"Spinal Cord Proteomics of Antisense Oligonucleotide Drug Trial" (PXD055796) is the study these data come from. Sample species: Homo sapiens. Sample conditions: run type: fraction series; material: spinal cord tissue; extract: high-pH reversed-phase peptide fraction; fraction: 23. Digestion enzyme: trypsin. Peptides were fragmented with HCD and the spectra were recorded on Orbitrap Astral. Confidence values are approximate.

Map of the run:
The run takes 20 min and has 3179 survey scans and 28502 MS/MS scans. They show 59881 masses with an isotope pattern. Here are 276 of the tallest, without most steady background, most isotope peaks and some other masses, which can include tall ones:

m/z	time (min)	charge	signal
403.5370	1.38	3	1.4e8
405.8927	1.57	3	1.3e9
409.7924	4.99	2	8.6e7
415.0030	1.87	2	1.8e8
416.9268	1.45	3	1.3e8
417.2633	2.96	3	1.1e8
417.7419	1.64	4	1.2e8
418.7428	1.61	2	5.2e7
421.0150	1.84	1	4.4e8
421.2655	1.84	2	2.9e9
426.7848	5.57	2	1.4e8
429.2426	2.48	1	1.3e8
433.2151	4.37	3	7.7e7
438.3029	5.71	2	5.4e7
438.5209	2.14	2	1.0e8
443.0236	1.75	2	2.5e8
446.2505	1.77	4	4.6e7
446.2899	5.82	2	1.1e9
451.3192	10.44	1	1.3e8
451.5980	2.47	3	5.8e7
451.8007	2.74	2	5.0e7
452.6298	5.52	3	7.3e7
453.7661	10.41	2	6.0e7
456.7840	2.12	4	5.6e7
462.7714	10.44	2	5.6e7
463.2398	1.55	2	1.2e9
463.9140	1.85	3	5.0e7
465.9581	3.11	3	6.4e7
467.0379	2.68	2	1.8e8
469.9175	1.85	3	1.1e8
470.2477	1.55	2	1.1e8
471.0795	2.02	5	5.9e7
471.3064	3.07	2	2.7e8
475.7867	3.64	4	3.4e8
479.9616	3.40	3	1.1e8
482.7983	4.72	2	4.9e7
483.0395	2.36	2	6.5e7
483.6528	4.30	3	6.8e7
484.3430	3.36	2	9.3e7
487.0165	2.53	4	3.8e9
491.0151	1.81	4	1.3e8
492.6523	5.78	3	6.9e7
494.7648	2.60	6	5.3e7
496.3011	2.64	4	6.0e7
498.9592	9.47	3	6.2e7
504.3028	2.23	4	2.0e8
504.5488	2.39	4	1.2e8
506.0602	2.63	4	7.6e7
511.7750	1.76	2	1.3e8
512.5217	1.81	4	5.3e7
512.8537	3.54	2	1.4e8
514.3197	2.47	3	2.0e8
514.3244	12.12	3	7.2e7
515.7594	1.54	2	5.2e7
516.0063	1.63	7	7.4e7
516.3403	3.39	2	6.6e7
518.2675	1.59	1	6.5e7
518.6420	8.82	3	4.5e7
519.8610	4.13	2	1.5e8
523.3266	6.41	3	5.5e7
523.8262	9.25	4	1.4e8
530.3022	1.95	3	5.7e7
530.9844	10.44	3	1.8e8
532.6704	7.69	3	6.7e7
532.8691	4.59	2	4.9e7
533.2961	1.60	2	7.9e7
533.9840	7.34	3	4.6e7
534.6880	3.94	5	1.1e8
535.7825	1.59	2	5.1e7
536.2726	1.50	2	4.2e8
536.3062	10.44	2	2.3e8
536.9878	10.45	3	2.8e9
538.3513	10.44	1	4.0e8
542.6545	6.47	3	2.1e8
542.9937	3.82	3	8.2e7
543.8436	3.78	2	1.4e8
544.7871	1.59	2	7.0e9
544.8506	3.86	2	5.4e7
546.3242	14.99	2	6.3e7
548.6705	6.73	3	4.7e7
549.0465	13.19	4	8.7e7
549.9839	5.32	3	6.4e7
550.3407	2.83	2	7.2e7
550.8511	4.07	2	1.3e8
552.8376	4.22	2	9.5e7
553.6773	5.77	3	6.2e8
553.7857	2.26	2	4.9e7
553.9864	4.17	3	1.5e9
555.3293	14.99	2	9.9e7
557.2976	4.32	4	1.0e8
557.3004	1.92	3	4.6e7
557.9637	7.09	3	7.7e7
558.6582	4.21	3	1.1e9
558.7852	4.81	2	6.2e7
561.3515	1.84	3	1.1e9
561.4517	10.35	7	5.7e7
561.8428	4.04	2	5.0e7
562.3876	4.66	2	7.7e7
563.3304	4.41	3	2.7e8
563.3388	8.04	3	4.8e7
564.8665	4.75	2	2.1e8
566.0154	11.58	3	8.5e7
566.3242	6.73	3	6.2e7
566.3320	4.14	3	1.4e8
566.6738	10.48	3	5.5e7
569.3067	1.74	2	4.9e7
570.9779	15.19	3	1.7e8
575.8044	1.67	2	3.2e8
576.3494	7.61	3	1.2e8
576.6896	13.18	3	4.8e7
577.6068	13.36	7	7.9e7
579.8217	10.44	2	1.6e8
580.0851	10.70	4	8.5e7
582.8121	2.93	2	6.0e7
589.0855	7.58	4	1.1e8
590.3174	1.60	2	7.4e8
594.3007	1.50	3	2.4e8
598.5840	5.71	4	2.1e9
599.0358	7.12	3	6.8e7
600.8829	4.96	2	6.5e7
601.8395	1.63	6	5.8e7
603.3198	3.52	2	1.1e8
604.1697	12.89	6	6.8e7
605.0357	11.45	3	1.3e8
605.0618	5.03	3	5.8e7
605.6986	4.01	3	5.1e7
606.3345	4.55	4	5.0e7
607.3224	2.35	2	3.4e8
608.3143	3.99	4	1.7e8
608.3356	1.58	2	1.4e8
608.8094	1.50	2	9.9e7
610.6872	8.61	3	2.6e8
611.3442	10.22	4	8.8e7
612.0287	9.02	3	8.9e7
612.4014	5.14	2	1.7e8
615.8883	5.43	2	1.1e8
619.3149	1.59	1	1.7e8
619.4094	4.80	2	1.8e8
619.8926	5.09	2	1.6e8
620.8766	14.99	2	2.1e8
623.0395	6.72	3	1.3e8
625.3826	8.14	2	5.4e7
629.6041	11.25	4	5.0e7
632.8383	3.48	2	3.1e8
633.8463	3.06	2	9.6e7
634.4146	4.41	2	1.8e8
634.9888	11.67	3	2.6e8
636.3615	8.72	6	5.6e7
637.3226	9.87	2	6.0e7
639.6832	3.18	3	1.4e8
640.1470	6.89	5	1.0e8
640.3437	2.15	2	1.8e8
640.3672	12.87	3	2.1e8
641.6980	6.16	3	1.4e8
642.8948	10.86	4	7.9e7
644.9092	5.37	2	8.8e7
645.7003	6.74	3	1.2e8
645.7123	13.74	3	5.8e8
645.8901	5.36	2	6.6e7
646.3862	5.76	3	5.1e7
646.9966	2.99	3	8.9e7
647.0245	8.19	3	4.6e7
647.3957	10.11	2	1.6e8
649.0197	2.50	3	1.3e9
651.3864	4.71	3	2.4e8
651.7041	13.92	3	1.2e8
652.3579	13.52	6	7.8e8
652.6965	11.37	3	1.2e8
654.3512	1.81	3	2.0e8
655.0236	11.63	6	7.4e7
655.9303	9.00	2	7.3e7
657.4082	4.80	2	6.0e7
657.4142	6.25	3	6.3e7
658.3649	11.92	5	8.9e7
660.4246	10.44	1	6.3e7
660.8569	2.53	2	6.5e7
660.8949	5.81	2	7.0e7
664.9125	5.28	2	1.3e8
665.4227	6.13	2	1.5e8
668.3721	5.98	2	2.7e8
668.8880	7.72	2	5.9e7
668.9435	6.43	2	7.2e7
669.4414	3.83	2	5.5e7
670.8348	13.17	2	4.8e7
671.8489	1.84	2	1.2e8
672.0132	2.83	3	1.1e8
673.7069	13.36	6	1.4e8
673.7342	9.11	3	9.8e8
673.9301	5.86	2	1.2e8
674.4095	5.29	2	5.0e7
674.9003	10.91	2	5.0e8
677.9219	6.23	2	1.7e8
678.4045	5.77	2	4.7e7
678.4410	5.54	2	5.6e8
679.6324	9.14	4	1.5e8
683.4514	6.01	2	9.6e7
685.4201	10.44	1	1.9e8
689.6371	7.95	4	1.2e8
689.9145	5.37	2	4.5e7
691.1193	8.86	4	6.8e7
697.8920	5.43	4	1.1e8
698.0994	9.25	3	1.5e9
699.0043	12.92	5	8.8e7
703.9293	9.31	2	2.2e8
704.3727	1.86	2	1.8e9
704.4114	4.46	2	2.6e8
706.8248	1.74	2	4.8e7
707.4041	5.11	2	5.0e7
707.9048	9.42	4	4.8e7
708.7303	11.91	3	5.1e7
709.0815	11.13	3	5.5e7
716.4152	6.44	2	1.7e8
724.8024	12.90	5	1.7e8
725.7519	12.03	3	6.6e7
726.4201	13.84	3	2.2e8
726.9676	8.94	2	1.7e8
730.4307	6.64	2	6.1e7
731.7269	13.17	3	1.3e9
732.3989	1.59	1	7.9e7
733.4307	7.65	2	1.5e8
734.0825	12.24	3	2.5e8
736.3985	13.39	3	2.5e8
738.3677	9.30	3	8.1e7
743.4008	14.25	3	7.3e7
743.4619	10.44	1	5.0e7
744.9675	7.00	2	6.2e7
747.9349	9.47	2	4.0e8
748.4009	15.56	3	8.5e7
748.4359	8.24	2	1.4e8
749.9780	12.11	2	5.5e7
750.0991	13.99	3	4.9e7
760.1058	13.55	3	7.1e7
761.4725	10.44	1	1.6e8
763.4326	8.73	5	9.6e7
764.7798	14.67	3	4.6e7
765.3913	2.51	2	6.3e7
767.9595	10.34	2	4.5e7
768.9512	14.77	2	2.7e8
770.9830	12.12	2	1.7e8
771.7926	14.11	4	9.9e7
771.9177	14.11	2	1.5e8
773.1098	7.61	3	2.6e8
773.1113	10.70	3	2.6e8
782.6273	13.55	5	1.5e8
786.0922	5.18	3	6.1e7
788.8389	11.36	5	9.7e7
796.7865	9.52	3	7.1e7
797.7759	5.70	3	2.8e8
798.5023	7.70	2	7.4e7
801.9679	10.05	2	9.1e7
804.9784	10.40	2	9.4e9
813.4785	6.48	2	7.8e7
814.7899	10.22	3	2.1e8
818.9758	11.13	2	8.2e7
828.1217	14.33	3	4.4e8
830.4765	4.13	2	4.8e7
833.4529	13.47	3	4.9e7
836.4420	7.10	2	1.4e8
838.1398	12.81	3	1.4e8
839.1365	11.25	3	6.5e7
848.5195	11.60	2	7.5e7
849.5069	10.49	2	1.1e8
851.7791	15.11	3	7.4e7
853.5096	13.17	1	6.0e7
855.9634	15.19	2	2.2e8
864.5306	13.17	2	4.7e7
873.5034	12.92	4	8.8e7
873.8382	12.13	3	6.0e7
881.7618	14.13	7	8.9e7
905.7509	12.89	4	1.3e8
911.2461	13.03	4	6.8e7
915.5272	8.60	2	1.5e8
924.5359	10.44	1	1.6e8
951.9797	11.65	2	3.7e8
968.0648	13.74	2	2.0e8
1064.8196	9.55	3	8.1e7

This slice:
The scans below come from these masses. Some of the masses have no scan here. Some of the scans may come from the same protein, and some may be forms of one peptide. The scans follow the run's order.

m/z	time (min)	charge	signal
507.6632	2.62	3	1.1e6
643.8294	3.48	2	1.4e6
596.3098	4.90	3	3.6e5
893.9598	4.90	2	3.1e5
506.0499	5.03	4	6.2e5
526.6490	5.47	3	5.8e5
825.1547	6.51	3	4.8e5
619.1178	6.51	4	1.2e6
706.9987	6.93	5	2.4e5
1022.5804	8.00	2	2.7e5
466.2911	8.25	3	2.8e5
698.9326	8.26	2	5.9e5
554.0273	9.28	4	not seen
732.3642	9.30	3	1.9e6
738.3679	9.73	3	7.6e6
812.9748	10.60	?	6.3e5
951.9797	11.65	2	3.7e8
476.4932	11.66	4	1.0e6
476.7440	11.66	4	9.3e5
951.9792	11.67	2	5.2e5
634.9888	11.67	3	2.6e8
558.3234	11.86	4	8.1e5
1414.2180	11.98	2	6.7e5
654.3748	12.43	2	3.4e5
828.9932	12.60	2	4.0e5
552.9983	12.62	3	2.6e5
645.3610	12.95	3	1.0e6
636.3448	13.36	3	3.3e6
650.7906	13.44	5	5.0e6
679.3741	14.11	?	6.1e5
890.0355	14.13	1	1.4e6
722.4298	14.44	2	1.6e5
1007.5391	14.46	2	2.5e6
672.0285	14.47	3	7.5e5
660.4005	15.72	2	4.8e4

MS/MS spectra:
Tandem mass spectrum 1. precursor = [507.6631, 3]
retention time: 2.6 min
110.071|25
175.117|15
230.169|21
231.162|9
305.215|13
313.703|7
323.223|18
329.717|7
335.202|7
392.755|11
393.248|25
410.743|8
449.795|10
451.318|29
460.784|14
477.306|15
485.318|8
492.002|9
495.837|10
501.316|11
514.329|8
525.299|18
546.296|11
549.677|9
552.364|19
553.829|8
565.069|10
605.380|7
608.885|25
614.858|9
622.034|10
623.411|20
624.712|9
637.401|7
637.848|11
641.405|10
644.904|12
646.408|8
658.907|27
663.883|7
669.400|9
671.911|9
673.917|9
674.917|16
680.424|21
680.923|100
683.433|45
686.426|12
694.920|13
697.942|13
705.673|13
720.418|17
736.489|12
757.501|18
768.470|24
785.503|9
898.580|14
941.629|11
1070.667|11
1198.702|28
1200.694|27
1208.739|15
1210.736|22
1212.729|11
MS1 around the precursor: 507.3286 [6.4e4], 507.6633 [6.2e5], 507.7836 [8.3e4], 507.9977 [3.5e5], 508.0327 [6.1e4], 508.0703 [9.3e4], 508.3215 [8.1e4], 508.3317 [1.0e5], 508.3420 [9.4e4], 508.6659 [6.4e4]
Proposed peptides:
* (tmtpro)-RGPAVLATK(tmtpro): 99%
Source protein: Unconventional myosin-VI (MYO6, Q9UM54)
Fragment matches: 231.16 -> b1^2+ | 305.22 -> intact tag | 335.20 -> b4-17^2+ | 393.25 -> b5^2+ | 449.80 -> b6^2+ | 451.32 -> y1 | 485.32 -> b7^2+ | 501.32 -> b2-17 | 552.36 -> y2 | 623.41 -> y3 | 669.40 -> b4-17 | 686.43 -> b4 | 736.49 -> y4 | 757.50 -> a5 | 768.47 -> b5-17 | 785.50 -> b5 | 898.58 -> b6 | 1070.67 -> b8

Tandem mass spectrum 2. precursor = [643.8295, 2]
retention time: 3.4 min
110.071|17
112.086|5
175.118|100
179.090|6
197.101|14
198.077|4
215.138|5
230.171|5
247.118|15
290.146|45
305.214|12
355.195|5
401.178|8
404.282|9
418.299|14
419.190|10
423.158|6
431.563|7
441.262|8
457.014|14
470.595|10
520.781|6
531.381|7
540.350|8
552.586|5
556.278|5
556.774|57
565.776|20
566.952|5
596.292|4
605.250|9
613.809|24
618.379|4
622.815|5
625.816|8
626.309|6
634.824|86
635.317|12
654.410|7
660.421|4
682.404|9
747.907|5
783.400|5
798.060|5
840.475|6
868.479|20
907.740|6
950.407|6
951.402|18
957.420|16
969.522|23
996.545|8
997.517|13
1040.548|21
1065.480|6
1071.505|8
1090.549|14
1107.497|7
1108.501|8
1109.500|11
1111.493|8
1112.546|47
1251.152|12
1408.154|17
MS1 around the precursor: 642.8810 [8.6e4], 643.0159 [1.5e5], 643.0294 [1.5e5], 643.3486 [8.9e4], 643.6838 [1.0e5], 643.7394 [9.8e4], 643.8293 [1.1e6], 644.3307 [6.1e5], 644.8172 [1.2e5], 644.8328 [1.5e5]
Proposed peptides: unassigned

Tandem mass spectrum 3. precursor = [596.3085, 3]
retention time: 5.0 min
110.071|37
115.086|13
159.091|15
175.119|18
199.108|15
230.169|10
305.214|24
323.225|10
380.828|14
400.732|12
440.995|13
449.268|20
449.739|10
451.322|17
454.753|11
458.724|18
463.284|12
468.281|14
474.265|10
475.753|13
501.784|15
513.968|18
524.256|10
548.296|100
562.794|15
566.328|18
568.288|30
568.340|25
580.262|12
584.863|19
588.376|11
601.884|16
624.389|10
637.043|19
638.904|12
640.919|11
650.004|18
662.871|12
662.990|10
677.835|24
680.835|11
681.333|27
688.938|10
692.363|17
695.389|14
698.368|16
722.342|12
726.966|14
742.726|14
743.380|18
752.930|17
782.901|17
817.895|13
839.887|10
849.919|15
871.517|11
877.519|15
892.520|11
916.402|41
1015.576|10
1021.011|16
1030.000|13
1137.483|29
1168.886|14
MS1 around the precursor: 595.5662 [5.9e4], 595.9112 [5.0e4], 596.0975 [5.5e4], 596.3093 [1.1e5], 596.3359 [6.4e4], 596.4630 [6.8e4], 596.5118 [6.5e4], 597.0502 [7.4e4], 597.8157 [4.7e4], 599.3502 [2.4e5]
Proposed peptides:
* (tmtpro)-ENPLLPEEEEQR: 90%
Source protein: Eukaryotic translation initiation factor 4 gamma 2 (EIF4G2, P78344)
Fragment matches: 175.12 -> y1 | 305.21 -> intact tag | 548.30 -> b2 | 871.52 -> b5 | 916.40 -> y7

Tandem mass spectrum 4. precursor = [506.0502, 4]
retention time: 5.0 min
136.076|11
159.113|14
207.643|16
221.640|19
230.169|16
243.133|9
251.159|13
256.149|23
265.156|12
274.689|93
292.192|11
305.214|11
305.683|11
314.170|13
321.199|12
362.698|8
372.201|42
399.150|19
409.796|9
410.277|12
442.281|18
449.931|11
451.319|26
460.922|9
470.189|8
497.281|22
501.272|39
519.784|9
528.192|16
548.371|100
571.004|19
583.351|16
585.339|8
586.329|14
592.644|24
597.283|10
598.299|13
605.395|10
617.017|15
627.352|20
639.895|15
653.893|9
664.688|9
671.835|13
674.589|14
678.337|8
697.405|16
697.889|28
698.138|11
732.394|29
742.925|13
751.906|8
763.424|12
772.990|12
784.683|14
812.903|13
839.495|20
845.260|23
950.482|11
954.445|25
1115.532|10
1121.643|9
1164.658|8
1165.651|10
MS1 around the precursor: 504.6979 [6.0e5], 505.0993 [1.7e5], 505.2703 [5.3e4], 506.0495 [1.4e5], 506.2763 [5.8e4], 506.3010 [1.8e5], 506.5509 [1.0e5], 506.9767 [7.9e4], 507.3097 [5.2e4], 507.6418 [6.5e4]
Proposed peptides:
* (tmtpro)-HSVDLIGRPFGSK(tmtpro): 99%
Source protein: tRNA (adenine(58)-N(1))-methyltransferase catalytic subunit TRMT61A (TRMT61A, Q96FX7)
Fragment matches: 221.64 -> b1^2+ | 256.15 -> b2-18^2+ | 265.16 -> b2^2+ | 305.21 -> intact tag | 305.68 -> b3-18^2+ | 372.20 -> b4^2+ | 442.28 -> b1 | 451.32 -> y1 | 583.35 -> y8^2+ | 639.90 -> y9^2+ | 697.41 -> y10^2+ | 839.50 -> y5 | 1164.66 -> b8-18 | 1165.65 -> b8-17

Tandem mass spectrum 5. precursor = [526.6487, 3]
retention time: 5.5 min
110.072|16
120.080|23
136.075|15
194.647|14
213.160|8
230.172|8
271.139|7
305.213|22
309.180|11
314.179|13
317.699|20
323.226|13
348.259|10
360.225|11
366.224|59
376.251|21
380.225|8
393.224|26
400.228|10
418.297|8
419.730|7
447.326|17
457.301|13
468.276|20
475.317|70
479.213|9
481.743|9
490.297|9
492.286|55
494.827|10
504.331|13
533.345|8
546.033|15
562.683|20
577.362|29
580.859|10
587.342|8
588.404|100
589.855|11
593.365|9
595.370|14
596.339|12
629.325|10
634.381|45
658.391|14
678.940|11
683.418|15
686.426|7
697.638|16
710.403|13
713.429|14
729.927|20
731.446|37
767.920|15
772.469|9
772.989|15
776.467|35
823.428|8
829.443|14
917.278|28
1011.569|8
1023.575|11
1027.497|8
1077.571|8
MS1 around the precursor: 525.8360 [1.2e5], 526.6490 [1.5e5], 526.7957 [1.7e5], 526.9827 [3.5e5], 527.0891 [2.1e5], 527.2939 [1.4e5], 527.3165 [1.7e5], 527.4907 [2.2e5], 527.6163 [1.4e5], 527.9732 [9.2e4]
Proposed peptides:
* (tmtpro)-AVIMGAPGS(-h2o)GK(tmtpro): 85%
* anything else: 15%
Source protein: GTP:AMP phosphotransferase AK3, mitochondrial (AK3, Q9UIJ7)
Fragment matches: 213.16 -> int. VI | 305.21 -> intact tag | 309.18 -> y4-17^2+ | 317.70 -> y4^2+ | 348.26 -> a1 | 366.22 -> y5^2+ | 376.25 -> b1 | 393.22 -> y6-17^2+ | 447.33 -> a2 | 457.30 -> b2-18 | 475.32 -> b2 | 577.36 -> y3 | 588.40 -> b3 | 634.38 -> y4 | 713.43 -> y5-18 | 731.45 -> y5 | 776.47 -> b5

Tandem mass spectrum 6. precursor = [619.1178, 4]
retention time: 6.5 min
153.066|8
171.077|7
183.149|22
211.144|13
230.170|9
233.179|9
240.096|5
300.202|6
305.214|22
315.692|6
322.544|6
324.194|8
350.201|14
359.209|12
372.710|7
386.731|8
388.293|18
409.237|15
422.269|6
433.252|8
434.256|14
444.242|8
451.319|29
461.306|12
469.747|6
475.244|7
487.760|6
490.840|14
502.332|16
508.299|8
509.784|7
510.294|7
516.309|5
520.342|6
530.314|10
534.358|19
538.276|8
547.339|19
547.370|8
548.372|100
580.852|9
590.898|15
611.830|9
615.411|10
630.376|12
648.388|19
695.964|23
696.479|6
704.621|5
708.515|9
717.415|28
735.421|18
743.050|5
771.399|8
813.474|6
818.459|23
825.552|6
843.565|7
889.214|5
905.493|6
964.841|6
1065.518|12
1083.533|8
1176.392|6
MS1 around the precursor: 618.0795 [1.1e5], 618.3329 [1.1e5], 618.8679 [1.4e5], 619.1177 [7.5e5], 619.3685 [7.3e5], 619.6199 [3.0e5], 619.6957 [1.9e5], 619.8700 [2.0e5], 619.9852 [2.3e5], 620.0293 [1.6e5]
Proposed peptides:
* (tmtpro)-ELTSTC(cam)SPIISK(tmtpro)PK(tmtpro): 99%
Source protein: Heat shock 70 kDa protein 4 (HSPA4, P34932)
Fragment matches: 183.15 -> int. PI-28 | 211.14 -> int. PI | 305.21 -> intact tag | 434.26 -> b1 | 451.32 -> y1 | 490.84 -> y3^2+ | 502.33 -> int. SK(tmtpro)-18 | 520.34 -> int. SK(tmtpro) | 534.36 -> y4^2+ | 547.34 -> b2 | 548.37 -> y2 | 590.90 -> y5^2+ | 630.38 -> b3-18 | 648.39 -> b3 | 695.96 -> y7^2+ | 717.42 -> b4-18 | 735.42 -> b4 | 818.46 -> b5-18 | 843.57 -> int. PIISK(tmtpro) | 1065.52 -> b7-18 | 1083.53 -> b7

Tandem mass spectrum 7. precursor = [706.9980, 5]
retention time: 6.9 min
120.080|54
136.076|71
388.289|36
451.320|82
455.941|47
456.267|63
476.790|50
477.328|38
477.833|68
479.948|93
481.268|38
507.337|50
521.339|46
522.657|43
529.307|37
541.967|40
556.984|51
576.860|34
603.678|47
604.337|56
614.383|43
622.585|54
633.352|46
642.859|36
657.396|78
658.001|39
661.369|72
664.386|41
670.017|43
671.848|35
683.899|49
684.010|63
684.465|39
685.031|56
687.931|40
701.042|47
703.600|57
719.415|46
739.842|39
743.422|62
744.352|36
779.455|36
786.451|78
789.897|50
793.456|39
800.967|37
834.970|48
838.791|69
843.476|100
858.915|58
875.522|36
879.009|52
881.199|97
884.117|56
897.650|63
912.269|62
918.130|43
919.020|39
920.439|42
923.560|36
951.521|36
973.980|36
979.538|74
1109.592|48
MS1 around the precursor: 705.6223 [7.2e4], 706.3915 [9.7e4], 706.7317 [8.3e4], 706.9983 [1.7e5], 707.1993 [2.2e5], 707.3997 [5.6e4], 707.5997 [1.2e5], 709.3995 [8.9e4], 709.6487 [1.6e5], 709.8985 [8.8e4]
Proposed peptides:
* (tmtpro)-K(tmtpro)LYHSEAFTVNFGDTEEAK(tmtpro)K(tmtpro): 90%
Source protein: Alpha-1-antitrypsin (SERPINA1, P01009)
Fragment matches: 120.08 -> immonium F | 136.08 -> immonium Y | 451.32 -> y1 | 456.27 -> b6^3+ | 477.83 -> y3^2+ | 479.95 -> b7^3+ | 507.34 -> b3^2+ | 657.40 -> y6^2+ | 683.90 -> b6^2+ | 703.60 -> prec-17^5+ | 719.42 -> b7^2+ | 743.42 -> y8^2+ | 834.97 -> b9-17^2+ | 843.48 -> b9^2+ | 1109.59 -> b14^2+

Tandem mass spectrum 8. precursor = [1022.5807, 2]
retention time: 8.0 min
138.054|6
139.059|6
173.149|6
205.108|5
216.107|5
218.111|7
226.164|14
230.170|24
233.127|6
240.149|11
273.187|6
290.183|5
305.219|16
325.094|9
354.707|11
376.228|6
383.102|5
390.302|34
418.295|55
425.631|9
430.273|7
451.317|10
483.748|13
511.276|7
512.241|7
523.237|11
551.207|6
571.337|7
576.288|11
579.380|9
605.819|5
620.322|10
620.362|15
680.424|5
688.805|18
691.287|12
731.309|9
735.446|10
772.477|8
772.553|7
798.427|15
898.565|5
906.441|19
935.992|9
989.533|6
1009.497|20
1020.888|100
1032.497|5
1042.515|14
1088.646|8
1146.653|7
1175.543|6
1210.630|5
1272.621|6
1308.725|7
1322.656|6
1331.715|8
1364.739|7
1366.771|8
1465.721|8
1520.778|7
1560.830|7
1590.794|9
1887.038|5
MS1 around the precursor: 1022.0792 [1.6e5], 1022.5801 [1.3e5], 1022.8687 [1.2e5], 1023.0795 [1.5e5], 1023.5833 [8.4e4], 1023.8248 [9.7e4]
Proposed peptides:
* (tmtpro)-LPYGYGPGGVAGAAGK(tmtpro) via the M+1 peak: 60%
* anything else: 40%
Source protein: Elastin (ELN, P15502), if the peptide is right
Fragment matches: 390.30 -> a1 | 418.30 -> b1 | 451.32 -> y1 | 579.38 -> y3 | 735.45 -> b4 | 1088.65 -> y10 | 1308.73 -> y12

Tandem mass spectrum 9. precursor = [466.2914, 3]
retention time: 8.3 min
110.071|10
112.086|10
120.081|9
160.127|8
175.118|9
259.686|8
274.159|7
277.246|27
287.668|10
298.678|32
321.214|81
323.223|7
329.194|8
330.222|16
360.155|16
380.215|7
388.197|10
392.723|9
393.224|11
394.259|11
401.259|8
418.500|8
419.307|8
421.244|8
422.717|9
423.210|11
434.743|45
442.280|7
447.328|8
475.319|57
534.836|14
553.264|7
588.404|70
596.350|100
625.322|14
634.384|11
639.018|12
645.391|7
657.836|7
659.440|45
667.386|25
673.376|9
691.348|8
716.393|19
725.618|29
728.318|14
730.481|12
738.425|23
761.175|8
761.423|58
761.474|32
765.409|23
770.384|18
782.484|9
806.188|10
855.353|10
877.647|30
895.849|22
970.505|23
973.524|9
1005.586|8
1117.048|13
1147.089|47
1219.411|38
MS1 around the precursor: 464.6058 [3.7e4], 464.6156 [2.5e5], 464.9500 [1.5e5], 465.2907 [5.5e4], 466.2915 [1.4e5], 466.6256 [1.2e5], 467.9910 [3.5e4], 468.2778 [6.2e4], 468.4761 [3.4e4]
Proposed peptides:
* (tmtpro)-GLLAAAPGLGPR: 99%
Source protein: Uncharacterized protein CXorf38 (CXorf38, Q8TB03)
Fragment matches: 112.09 -> immonium R-17 | 175.12 -> y1 | 298.68 -> y6^2+ | 329.19 -> y3 | 442.28 -> y4 | 447.33 -> a2 | 475.32 -> b2 | 588.40 -> b3 | 596.35 -> y6 | 659.44 -> b4 | 667.39 -> y7 | 730.48 -> b5 | 738.43 -> y8

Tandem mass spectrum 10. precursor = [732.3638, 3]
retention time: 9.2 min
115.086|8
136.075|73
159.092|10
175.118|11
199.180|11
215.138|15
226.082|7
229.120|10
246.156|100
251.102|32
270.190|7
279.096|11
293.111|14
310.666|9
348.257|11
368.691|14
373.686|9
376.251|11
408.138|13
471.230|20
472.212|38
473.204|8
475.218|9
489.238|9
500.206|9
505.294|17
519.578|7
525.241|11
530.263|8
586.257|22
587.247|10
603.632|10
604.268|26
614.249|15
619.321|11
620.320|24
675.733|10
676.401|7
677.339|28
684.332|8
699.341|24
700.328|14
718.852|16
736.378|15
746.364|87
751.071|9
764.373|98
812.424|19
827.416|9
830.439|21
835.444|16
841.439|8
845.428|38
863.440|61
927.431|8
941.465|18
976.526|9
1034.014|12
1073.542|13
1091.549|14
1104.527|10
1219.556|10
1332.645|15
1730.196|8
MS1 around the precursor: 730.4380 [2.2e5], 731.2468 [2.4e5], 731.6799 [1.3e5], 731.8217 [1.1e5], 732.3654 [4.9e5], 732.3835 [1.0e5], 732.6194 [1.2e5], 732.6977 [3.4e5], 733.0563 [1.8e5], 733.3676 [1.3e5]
Proposed peptides: not identified

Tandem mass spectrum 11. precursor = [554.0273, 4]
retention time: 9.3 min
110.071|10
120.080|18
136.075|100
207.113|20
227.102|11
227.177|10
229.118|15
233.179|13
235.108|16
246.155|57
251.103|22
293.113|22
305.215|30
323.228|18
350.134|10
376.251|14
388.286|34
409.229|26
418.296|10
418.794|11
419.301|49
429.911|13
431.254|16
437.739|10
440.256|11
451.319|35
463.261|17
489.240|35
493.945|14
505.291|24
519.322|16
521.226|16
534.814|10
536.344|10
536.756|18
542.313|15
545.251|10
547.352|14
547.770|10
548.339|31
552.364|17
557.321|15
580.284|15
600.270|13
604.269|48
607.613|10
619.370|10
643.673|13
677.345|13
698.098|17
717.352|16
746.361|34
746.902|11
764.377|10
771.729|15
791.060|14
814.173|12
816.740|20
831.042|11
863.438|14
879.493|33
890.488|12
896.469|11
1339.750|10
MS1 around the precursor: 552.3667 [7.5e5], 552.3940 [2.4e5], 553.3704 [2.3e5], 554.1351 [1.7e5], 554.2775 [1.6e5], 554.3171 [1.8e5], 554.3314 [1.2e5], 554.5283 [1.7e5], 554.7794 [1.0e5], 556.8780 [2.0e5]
Proposed peptides:
* (tmtpro)-AEDGSVIDYELIDQDAR: 99%
Source protein: Annexin A2 (ANXA2, P07355)
Fragment matches: 136.08 -> immonium Y | 246.16 -> y2 | 305.22 -> intact tag | 376.25 -> b1 | 489.24 -> y4 | 505.29 -> b2 | 521.23 -> int. IDYE | 604.27 -> y5 | 677.35 -> b4 | 717.35 -> y6 | 746.36 -> b5-18 | 764.38 -> b5 | 863.44 -> b6

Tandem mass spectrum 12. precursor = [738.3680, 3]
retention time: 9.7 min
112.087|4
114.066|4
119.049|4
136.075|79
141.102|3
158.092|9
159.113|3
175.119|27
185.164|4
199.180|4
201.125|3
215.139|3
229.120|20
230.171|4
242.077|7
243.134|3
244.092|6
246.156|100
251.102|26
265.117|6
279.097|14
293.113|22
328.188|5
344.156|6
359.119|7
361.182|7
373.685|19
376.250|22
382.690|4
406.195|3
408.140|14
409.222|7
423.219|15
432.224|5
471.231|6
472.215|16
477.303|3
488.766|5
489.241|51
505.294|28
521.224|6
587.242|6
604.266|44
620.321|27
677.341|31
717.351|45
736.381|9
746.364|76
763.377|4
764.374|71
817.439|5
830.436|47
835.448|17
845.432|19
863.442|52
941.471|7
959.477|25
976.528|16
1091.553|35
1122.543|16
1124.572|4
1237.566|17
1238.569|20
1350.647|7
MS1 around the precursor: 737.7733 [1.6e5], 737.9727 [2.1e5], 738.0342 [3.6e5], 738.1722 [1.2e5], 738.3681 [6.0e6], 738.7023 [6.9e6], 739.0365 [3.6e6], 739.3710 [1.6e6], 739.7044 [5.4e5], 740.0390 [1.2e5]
Same neutral mass as scan 11, in a different charge state and at about the same time. Shared peaks include scan 11's b2, b4, b5, b6, y2, y4, y5 and y6.
Proposed peptides:
* (tmtpro)-AEDGSVIDYELIDQDAR: 99%
Source protein: Annexin A2 (ANXA2, P07355)
Fragment matches: 112.09 -> immonium R-17 | 136.08 -> immonium Y | 158.09 -> y1-17 | 175.12 -> y1 | 201.13 -> int. ID-28 | 215.14 -> int. EL-28 | 229.12 -> int. ID | 243.13 -> int. EL | 244.09 -> int. DQ | 246.16 -> y2 | 251.10 -> int. DY-28 | 265.12 -> int. YE-28 | 279.10 -> int. DY | 293.11 -> int. YE | 328.19 -> int. VID | 344.16 -> y3-17 | 359.12 -> int. DQD | 361.18 -> y3 | 376.25 -> b1 | 406.20 -> int. YEL | 408.14 -> int. DYE | 471.23 -> y4-18 | 472.22 -> y4-17 | 477.30 -> a2 | 489.24 -> y4 | 505.29 -> b2 | 521.22 -> int. IDYE | 587.24 -> y5-17 | 604.27 -> y5 | 620.32 -> b3 | 677.34 -> b4 | 717.35 -> y6 | 736.38 -> a5 | 746.36 -> b5-18 | 764.37 -> b5 | 830.44 -> y7 | 835.45 -> a6 | 845.43 -> b6-18 | 863.44 -> b6 | 941.47 -> y8-18 | 959.48 -> y8 | 976.53 -> b7 | 1091.55 -> b8 | 1122.54 -> y9 | 1237.57 -> y10 | 1238.57 -> y10 isotope | 1350.65 -> y11

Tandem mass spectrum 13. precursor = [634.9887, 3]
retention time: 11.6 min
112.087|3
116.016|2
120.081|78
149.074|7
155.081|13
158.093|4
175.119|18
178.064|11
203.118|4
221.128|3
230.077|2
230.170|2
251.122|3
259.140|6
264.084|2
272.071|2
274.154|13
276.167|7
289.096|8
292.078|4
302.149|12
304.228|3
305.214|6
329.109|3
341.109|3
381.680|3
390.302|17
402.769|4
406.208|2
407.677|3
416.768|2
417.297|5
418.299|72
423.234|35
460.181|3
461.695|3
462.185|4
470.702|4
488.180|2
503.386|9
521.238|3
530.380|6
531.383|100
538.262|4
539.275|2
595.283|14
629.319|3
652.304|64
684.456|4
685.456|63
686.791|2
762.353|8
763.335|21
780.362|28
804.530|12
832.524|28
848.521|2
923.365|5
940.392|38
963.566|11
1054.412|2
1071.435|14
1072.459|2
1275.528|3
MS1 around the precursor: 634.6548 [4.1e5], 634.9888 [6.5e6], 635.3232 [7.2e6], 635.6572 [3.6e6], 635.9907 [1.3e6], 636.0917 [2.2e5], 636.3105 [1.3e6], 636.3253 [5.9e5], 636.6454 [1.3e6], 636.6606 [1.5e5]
Proposed peptides:
* (tmtpro)-IIPGFMC(cam)QGGDFTR: 99%
Source protein: Peptidyl-prolyl cis-trans isomerase A (PPIA, P62937) (or a close relative)
Fragment matches: 112.09 -> immonium R-17 | 120.08 -> immonium F | 155.08 -> int. PG | 158.09 -> y1-17 | 175.12 -> y1 | 203.12 -> y3-18^2+ | 230.08 -> int. GGD | 259.14 -> y2-17 | 264.08 -> int. MC(cam)-28 | 276.17 -> y2 | 289.10 -> int. C(cam)Q | 292.08 -> int. MC(cam) | 302.15 -> int. PGF | 305.21 -> intact tag | 381.68 -> y7-18^2+ | 390.30 -> a1 | 406.21 -> y3-17 | 418.30 -> b1 | 423.23 -> y3 | 461.70 -> y8-18^2+ | 462.19 -> y8-17^2+ | 470.70 -> y8^2+ | 503.39 -> a2 | 521.24 -> y4-17 | 531.38 -> b2 | 538.26 -> y4 | 595.28 -> y5 | 629.32 -> prec-17^3+ | 652.30 -> y6 | 685.46 -> b4 | 686.79 -> y12^2+ | 762.35 -> y7-18 | 763.34 -> y7-17 | 780.36 -> y7 | 804.53 -> a5 | 832.52 -> b5 | 923.37 -> y8-17 | 940.39 -> y8 | 963.57 -> b6 | 1054.41 -> y9-17 | 1071.44 -> y9 | 1275.53 -> y11

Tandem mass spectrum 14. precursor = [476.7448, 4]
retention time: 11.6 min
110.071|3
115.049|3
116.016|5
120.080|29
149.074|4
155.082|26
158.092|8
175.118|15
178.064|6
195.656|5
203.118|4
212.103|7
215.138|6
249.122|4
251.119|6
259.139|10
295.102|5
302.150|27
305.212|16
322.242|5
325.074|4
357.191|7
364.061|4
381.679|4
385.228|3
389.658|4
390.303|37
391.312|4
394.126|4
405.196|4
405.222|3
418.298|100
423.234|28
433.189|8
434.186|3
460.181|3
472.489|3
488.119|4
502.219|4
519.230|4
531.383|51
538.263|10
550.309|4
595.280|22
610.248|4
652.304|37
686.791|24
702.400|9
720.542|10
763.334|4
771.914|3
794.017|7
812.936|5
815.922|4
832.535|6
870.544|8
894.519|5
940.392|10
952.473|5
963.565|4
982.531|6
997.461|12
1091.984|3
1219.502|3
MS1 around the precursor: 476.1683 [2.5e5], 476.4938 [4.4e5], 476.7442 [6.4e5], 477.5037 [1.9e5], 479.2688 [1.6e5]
Proposed peptides:
* (tmtpro)-IIPGFMC(cam)QGGDFTR via the M+1 peak: 99%
Source protein: Peptidyl-prolyl cis-trans isomerase A (PPIA, P62937) (or a close relative)
Fragment matches: 115.05 -> int. GG | 120.08 -> immonium F | 155.08 -> int. PG | 158.09 -> y1-17 | 175.12 -> y1 | 203.12 -> y3-18^2+ | 249.12 -> int. FT | 259.14 -> y2-17 | 302.15 -> int. PGF | 305.21 -> intact tag | 381.68 -> y7-18^2+ | 390.30 -> a1 | 405.22 -> y3-18 | 418.30 -> b1 | 423.23 -> y3 | 433.19 -> int. PGFM | 531.38 -> b2 | 538.26 -> y4 | 595.28 -> y5 | 652.30 -> y6 | 686.79 -> y12^2+ | 763.33 -> y7-17 | 940.39 -> y8 | 963.57 -> b6

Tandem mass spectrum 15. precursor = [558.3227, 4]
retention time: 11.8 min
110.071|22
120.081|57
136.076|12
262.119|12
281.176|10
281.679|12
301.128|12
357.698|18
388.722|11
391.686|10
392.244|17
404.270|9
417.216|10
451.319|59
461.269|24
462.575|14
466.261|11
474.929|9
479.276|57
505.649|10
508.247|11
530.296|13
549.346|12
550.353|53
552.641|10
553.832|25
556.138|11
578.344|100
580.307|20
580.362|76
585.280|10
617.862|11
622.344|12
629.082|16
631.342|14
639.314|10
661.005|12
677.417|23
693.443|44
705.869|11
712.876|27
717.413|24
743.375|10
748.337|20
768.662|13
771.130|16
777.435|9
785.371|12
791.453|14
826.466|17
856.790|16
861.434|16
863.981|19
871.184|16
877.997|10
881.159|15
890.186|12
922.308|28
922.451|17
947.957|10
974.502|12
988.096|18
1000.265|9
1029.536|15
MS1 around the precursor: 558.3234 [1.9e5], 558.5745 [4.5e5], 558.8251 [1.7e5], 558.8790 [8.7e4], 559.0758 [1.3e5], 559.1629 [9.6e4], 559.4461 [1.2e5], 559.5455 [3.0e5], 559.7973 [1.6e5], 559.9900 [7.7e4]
Proposed peptides:
* (tmtpro)-SSVVGGFVSHYLLEK(tmtpro): 99%
Source protein: Unconventional myosin-VI (MYO6, Q9UM54)
Fragment matches: 110.07 -> immonium H | 120.08 -> immonium F | 136.08 -> immonium Y | 262.12 -> int. GGF | 281.68 -> y2-18^2+ | 301.13 -> int. HY | 392.24 -> b1 | 451.32 -> y1 | 461.27 -> b2-18 | 479.28 -> b2 | 550.35 -> a3 | 553.83 -> y6^2+ | 578.34 -> b3 | 580.36 -> y2 | 622.34 -> b10-18^2+ | 631.34 -> b10^2+ | 677.42 -> b4 | 693.44 -> y3 | 712.88 -> b11^2+ | 777.44 -> y11^2+ | 791.45 -> b6

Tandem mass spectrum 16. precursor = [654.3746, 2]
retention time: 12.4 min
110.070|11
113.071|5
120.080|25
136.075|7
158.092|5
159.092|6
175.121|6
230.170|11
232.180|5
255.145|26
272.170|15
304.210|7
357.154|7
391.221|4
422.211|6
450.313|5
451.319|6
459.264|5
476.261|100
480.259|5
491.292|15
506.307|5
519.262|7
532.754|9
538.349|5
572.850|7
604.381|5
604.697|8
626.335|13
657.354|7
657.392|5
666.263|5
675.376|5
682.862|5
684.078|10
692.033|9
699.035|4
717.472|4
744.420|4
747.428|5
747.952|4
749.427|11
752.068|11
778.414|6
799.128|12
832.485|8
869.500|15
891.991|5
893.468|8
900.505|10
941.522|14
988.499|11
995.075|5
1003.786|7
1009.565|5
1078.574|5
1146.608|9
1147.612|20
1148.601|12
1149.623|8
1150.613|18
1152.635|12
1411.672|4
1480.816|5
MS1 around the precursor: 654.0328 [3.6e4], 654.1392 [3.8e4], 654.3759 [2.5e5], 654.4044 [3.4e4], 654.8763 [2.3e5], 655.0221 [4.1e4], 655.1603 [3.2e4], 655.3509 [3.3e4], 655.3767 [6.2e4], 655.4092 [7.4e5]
Proposed peptides:
* (tmtpro)-WLLDGFPR: 98%
Source protein: GTP:AMP phosphotransferase AK3, mitochondrial (AK3, Q9UIJ7) (or a close relative)
Fragment matches: 120.08 -> immonium F | 158.09 -> y1-17 | 159.09 -> immonium W | 175.12 -> y1 | 255.15 -> y2-17 | 272.17 -> y2 | 476.26 -> y4 | 491.29 -> b1 | 604.38 -> b2 | 717.47 -> b3 | 832.49 -> b4

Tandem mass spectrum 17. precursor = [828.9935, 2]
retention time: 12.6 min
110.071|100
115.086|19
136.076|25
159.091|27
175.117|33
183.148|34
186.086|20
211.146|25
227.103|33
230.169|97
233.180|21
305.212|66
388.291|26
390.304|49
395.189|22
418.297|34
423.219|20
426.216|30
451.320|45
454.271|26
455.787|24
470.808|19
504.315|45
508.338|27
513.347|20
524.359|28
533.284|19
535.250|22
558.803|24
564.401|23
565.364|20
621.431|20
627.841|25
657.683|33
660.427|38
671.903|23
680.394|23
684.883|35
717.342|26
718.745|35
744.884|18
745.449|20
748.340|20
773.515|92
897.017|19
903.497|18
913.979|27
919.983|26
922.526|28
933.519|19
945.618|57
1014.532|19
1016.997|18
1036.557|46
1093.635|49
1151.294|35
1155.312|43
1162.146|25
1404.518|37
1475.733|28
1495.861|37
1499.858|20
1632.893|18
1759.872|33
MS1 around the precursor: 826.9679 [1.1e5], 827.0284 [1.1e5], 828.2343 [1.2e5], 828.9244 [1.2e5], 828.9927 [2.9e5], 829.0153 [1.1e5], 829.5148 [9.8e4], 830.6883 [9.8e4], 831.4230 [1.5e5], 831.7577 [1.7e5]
Proposed peptides:
* (tmtpro)-IFDLENLGK(tmtpro): 90%
Source protein: Aspartoacylase (ASPA, P45381)
Fragment matches: 305.21 -> intact tag | 390.30 -> a1 | 418.30 -> b1 | 451.32 -> y1 | 508.34 -> y2 | 565.36 -> b2 | 621.43 -> y3 | 680.39 -> b3 | 922.53 -> b5 | 1036.56 -> b6

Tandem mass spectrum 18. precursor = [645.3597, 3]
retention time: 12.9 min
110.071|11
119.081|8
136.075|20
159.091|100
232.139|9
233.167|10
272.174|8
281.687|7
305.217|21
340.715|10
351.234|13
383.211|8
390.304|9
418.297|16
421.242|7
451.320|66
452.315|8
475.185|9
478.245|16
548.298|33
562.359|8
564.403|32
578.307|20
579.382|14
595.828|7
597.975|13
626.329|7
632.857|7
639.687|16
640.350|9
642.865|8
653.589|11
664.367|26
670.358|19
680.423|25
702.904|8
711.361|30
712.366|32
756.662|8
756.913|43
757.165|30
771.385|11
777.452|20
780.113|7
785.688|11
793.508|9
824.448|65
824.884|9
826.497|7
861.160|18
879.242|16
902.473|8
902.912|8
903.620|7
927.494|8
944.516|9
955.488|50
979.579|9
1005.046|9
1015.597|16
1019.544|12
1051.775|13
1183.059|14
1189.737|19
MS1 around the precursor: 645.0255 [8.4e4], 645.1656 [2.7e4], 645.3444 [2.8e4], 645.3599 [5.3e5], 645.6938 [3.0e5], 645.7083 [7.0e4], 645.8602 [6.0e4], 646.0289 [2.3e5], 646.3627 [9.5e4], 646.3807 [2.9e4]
Proposed peptides:
* (tmtpro)-DQYLMWLTQK(tmtpro): 99%
Source protein: Phosphatidylinositol 3-kinase regulatory subunit alpha (PIK3R1, P27986)
Fragment matches: 136.08 -> immonium Y | 159.09 -> immonium W | 340.72 -> y3^2+ | 451.32 -> y1 | 548.30 -> b2 | 562.36 -> y2-17 | 579.38 -> y2 | 639.69 -> prec-17^3+ | 680.42 -> y3 | 711.36 -> b3 | 793.51 -> y4 | 824.45 -> b4 | 927.49 -> a5 | 955.49 -> b5 | 979.58 -> y5

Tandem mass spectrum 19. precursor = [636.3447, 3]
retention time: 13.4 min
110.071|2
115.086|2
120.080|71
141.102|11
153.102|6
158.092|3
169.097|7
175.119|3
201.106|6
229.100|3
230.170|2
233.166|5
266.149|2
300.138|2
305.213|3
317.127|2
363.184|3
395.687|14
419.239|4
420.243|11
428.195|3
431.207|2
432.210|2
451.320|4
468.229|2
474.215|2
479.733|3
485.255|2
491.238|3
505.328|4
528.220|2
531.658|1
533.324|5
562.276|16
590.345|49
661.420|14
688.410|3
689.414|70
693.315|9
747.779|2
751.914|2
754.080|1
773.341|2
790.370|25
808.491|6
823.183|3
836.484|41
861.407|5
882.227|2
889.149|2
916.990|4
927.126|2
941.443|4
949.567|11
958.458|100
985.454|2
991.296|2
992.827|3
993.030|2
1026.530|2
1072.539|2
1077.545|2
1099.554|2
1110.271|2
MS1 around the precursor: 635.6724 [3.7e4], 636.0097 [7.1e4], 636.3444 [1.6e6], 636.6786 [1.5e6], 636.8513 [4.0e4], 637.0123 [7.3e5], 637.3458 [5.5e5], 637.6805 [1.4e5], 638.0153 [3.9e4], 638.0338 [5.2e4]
Proposed peptides:
* (tmtpro)-DLGVFIPAPMAQGMR: 99%
Source protein: Eukaryotic translation initiation factor 4 gamma 2 (EIF4G2, P78344)
Fragment matches: 120.08 -> immonium F | 141.10 -> int. PA-28 | 158.09 -> y1-17 | 169.10 -> int. PA | 175.12 -> y1 | 201.11 -> int. PM-28 | 229.10 -> int. PM | 266.15 -> int. PAP | 300.14 -> int. APM | 305.21 -> intact tag | 317.13 -> int. QGM | 363.18 -> y3 | 395.69 -> y7^2+ | 420.24 -> b1 | 428.20 -> int. PMAQ | 431.21 -> y8^2+ | 468.23 -> int. PAPMA | 474.22 -> y4-17 | 479.73 -> y9^2+ | 491.24 -> y4 | 505.33 -> a2 | 533.32 -> b2 | 562.28 -> y5 | 590.35 -> b3 | 661.42 -> a4 | 689.41 -> b4 | 693.32 -> y6 | 773.34 -> y7-17 | 790.37 -> y7 | 808.49 -> a5 | 836.48 -> b5 | 861.41 -> y8 | 949.57 -> b6 | 958.46 -> y9

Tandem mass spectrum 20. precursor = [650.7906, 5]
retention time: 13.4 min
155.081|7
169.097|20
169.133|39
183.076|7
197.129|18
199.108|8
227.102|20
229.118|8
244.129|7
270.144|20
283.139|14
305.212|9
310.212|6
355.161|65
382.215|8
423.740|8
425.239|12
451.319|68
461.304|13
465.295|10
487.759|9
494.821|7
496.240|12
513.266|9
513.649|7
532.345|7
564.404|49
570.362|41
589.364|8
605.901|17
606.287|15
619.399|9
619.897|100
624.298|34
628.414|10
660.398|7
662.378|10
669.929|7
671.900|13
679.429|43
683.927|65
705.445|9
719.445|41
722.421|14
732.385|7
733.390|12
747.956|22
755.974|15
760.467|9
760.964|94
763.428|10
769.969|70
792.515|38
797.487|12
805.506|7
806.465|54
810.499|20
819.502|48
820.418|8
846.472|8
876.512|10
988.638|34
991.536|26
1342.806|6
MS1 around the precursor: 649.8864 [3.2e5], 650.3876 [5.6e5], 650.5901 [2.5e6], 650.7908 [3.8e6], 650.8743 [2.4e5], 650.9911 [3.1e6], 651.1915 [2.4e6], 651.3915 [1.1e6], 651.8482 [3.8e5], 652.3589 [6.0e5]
Proposed peptides:
* (tmtpro)-GVAGALRPLVQATVPATPEQPVLDLK(tmtpro) via the M+1 peak: 99%
Source protein: Putative cytochrome b-c1 complex subunit Rieske-like protein 1 (UQCRFS1P1, P0C7P4) (or a close relative)
Fragment matches: 169.10 -> int. PA | 169.13 -> int. VP-28 | 197.13 -> int. VP | 199.11 -> int. TP | 227.10 -> int. PE | 229.12 -> int. LD | 270.14 -> int. PAT | 305.21 -> intact tag | 310.21 -> int. PLV | 355.16 -> int. PEQ | 425.24 -> int. PVLD | 451.32 -> y1 | 461.30 -> b2 | 465.30 -> b7^2+ | 494.82 -> y6^2+ | 496.24 -> int. PATPE | 532.35 -> b3 | 564.40 -> y2 | 570.36 -> b9^2+ | 589.36 -> b4 | 619.90 -> b10^2+ | 624.30 -> int. PATPEQ | 660.40 -> b5 | 671.90 -> y9^2+ | 679.43 -> y3 | 683.93 -> b11^2+ | 719.45 -> b12^2+ | 722.42 -> y10^2+ | 760.96 -> b13-18^2+ | 769.97 -> b13^2+ | 792.52 -> y4 | 806.47 -> y12^2+ | 810.50 -> b14-18^2+ | 819.50 -> b14^2+ | 988.64 -> y6

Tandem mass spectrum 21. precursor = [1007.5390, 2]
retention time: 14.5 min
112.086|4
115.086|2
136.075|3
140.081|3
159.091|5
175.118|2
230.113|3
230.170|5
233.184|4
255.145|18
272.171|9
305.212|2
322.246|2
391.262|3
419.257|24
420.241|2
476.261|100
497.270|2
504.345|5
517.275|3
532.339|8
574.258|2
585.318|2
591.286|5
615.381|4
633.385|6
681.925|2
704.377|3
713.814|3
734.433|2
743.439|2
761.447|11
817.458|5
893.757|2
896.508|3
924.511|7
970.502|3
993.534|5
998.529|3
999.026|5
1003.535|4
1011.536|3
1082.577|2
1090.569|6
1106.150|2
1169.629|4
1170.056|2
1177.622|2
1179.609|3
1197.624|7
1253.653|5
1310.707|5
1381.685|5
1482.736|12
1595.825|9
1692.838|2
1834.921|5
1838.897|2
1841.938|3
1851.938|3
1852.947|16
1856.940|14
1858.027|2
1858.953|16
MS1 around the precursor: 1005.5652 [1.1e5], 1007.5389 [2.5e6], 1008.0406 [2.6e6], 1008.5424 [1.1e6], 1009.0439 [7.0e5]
Compared with scan 16, the neutral mass is about 706.33 Da heavier. The peaks in common include that scan's y1, y2 and y4. Shifted by that mass: that scan's b1 to 1197.62 (b7 here), b2 to 1310.71 (b8 here).
Proposed peptides:
* (tmtpro)-NLTQYSWLLDGFPR: 99%
Source protein: GTP:AMP phosphotransferase AK3, mitochondrial (AK3, Q9UIJ7)
Fragment matches: 112.09 -> immonium R-17 | 136.08 -> immonium Y | 159.09 -> immonium W | 175.12 -> y1 | 230.11 -> int. TQ | 255.15 -> y2-17 | 272.17 -> y2 | 305.21 -> intact tag | 391.26 -> a1 | 419.26 -> b1 | 476.26 -> y4 | 504.35 -> a2 | 532.34 -> b2 | 574.26 -> y5-17 | 591.29 -> y5 | 615.38 -> b3-18 | 633.39 -> b3 | 704.38 -> y6 | 743.44 -> b4-18 | 761.45 -> b4 | 817.46 -> y7 | 924.51 -> b5 | 993.53 -> b6-18 | 998.53 -> prec-18^2+ | 999.03 -> prec-17^2+ | 1003.54 -> y8 | 1011.54 -> b6 | 1090.57 -> y9 | 1169.63 -> a7 | 1179.61 -> b7-18 | 1197.62 -> b7 | 1310.71 -> b8 | 1381.69 -> y11 | 1482.74 -> y12 | 1595.83 -> b11

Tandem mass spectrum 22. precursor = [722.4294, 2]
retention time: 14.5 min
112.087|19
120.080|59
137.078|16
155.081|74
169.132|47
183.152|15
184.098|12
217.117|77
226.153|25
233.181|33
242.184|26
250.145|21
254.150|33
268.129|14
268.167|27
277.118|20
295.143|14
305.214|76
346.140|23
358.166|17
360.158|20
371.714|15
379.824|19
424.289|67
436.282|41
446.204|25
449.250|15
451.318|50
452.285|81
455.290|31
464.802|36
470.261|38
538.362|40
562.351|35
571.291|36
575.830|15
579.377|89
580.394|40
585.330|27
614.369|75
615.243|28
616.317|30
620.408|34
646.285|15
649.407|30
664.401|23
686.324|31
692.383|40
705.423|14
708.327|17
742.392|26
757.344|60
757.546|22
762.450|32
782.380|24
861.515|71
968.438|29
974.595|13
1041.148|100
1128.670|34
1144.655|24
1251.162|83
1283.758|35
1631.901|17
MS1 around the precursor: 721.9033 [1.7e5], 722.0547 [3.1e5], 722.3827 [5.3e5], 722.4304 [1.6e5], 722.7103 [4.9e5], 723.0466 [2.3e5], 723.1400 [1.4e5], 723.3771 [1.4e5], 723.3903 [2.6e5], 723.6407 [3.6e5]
Proposed peptides:
* (tmtpro)-FPGVGVLPGVPT: 99%
Source protein: Elastin (ELN, P15502)
Fragment matches: 120.08 -> immonium F | 217.12 -> y2 | 254.15 -> int. PGV | 268.17 -> int. LPG | 305.21 -> intact tag | 424.29 -> a1 | 452.29 -> b1 | 470.26 -> y5 | 664.40 -> y7-18 | 705.42 -> b4 | 762.45 -> b5 | 861.52 -> b6 | 974.60 -> b7 | 1128.67 -> b9

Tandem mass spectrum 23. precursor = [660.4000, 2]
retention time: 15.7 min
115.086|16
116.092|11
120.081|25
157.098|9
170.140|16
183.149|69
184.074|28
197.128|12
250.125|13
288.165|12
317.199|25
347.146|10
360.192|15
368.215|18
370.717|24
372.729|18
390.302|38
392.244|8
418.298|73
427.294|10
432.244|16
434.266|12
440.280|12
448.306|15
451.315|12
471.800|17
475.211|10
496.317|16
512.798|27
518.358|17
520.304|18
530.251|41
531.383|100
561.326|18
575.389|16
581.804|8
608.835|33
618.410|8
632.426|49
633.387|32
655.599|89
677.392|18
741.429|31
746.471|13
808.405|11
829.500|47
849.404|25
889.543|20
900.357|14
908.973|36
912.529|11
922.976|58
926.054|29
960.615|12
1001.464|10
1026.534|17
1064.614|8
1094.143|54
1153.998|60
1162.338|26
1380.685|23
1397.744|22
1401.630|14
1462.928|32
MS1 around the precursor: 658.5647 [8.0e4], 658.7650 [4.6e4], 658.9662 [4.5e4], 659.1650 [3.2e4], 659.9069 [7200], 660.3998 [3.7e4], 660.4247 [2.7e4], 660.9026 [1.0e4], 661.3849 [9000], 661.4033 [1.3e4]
Proposed peptides:
* (tmtpro)-SAGILTLPIM: 65%
* anything else: 35%
Source protein: Glycerophosphocholine phosphodiesterase GPCPD1 (GPCPD1, Q9NPB8), if the peptide is right
Fragment matches: 360.19 -> y3 | 392.24 -> b1 | 520.30 -> b3 | 633.39 -> b4 | 746.47 -> b5 | 829.50 -> b6-18 | 960.62 -> b7

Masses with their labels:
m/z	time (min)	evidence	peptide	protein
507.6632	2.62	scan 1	(tmtpro)-RGPAVLATK(tmtpro)	MYO6
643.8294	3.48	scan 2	not assigned	-
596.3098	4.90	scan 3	(tmtpro)-ENPLLPEEEEQR	EIF4G2
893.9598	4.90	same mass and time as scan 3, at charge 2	(tmtpro)-ENPLLPEEEEQR	EIF4G2
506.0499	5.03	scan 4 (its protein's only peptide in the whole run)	(tmtpro)-HSVDLIGRPFGSK(tmtpro)	TRMT61A (rests on one peptide)
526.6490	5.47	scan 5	(tmtpro)-AVIMGAPGS(-h2o)GK(tmtpro)	AK3
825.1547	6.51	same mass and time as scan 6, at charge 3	(tmtpro)-ELTSTC(cam)SPIISK(tmtpro)PK(tmtpro)	HSPA4
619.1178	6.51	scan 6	(tmtpro)-ELTSTC(cam)SPIISK(tmtpro)PK(tmtpro)	HSPA4
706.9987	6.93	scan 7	(tmtpro)-K(tmtpro)LYHSEAFTVNFGDTEEAK(tmtpro)K(tmtpro)	SERPINA1
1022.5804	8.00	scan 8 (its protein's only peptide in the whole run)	(tmtpro)-LPYGYGPGGVAGAAGK(tmtpro) via the M+1 peak (uncertain)	ELN, if the peptide is right (rests on one peptide)
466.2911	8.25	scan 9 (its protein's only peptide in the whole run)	(tmtpro)-GLLAAAPGLGPR	CXorf38 (rests on one peptide)
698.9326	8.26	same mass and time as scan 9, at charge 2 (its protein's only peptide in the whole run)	(tmtpro)-GLLAAAPGLGPR	CXorf38 (rests on one peptide)
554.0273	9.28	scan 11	(tmtpro)-AEDGSVIDYELIDQDAR	ANXA2
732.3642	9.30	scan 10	not assigned	-
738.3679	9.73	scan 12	(tmtpro)-AEDGSVIDYELIDQDAR	ANXA2
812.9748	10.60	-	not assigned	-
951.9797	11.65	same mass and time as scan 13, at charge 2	(tmtpro)-IIPGFMC(cam)QGGDFTR	PPIA (or a close relative)
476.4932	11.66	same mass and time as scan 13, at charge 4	(tmtpro)-IIPGFMC(cam)QGGDFTR	PPIA (or a close relative)
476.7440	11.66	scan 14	(tmtpro)-IIPGFMC(cam)QGGDFTR via the M+1 peak	PPIA (or a close relative)
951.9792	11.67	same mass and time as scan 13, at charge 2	(tmtpro)-IIPGFMC(cam)QGGDFTR	PPIA (or a close relative)
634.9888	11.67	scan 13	(tmtpro)-IIPGFMC(cam)QGGDFTR	PPIA (or a close relative)
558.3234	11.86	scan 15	(tmtpro)-SSVVGGFVSHYLLEK(tmtpro)	MYO6
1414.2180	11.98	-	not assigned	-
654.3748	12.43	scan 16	(tmtpro)-WLLDGFPR	AK3 (or a close relative)
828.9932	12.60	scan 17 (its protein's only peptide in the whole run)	(tmtpro)-IFDLENLGK(tmtpro)	ASPA (rests on one peptide)
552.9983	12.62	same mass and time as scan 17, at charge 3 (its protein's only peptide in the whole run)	(tmtpro)-IFDLENLGK(tmtpro)	ASPA (rests on one peptide)
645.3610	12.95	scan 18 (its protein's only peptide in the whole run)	(tmtpro)-DQYLMWLTQK(tmtpro)	PIK3R1 (rests on one peptide)
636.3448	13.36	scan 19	(tmtpro)-DLGVFIPAPMAQGMR	EIF4G2
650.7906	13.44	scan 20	(tmtpro)-GVAGALRPLVQATVPATPEQPVLDLK(tmtpro) via the M+1 peak	UQCRFS1P1 (or a close relative)
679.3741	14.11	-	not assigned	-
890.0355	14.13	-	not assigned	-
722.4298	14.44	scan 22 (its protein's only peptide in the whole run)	(tmtpro)-FPGVGVLPGVPT	ELN (rests on one peptide)
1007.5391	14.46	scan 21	(tmtpro)-NLTQYSWLLDGFPR	AK3
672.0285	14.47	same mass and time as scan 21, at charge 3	(tmtpro)-NLTQYSWLLDGFPR	AK3
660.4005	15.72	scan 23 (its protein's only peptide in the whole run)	(tmtpro)-SAGILTLPIM (uncertain)	GPCPD1, if the peptide is right (rests on one peptide)

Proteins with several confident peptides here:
- Scans 1 and 15: 2 peptides of Unconventional myosin-VI (MYO6, Q9UM54). These scans cover residues 218-232 and 1068-1076 of its 1294 residues.
- Scans 3 and 19: 2 peptides of Eukaryotic translation initiation factor 4 gamma 2 (EIF4G2, P78344). These scans cover residues 189-200 and 333-347 of its 907 residues.
- Scans 5, 16 and 21: 3 peptides of GTP:AMP phosphotransferase AK3, mitochondrial (AK3, Q9UIJ7). These scans cover residues 10-20 and 81-94 of its 227 residues. 1 of the peptides could also come from a close relative.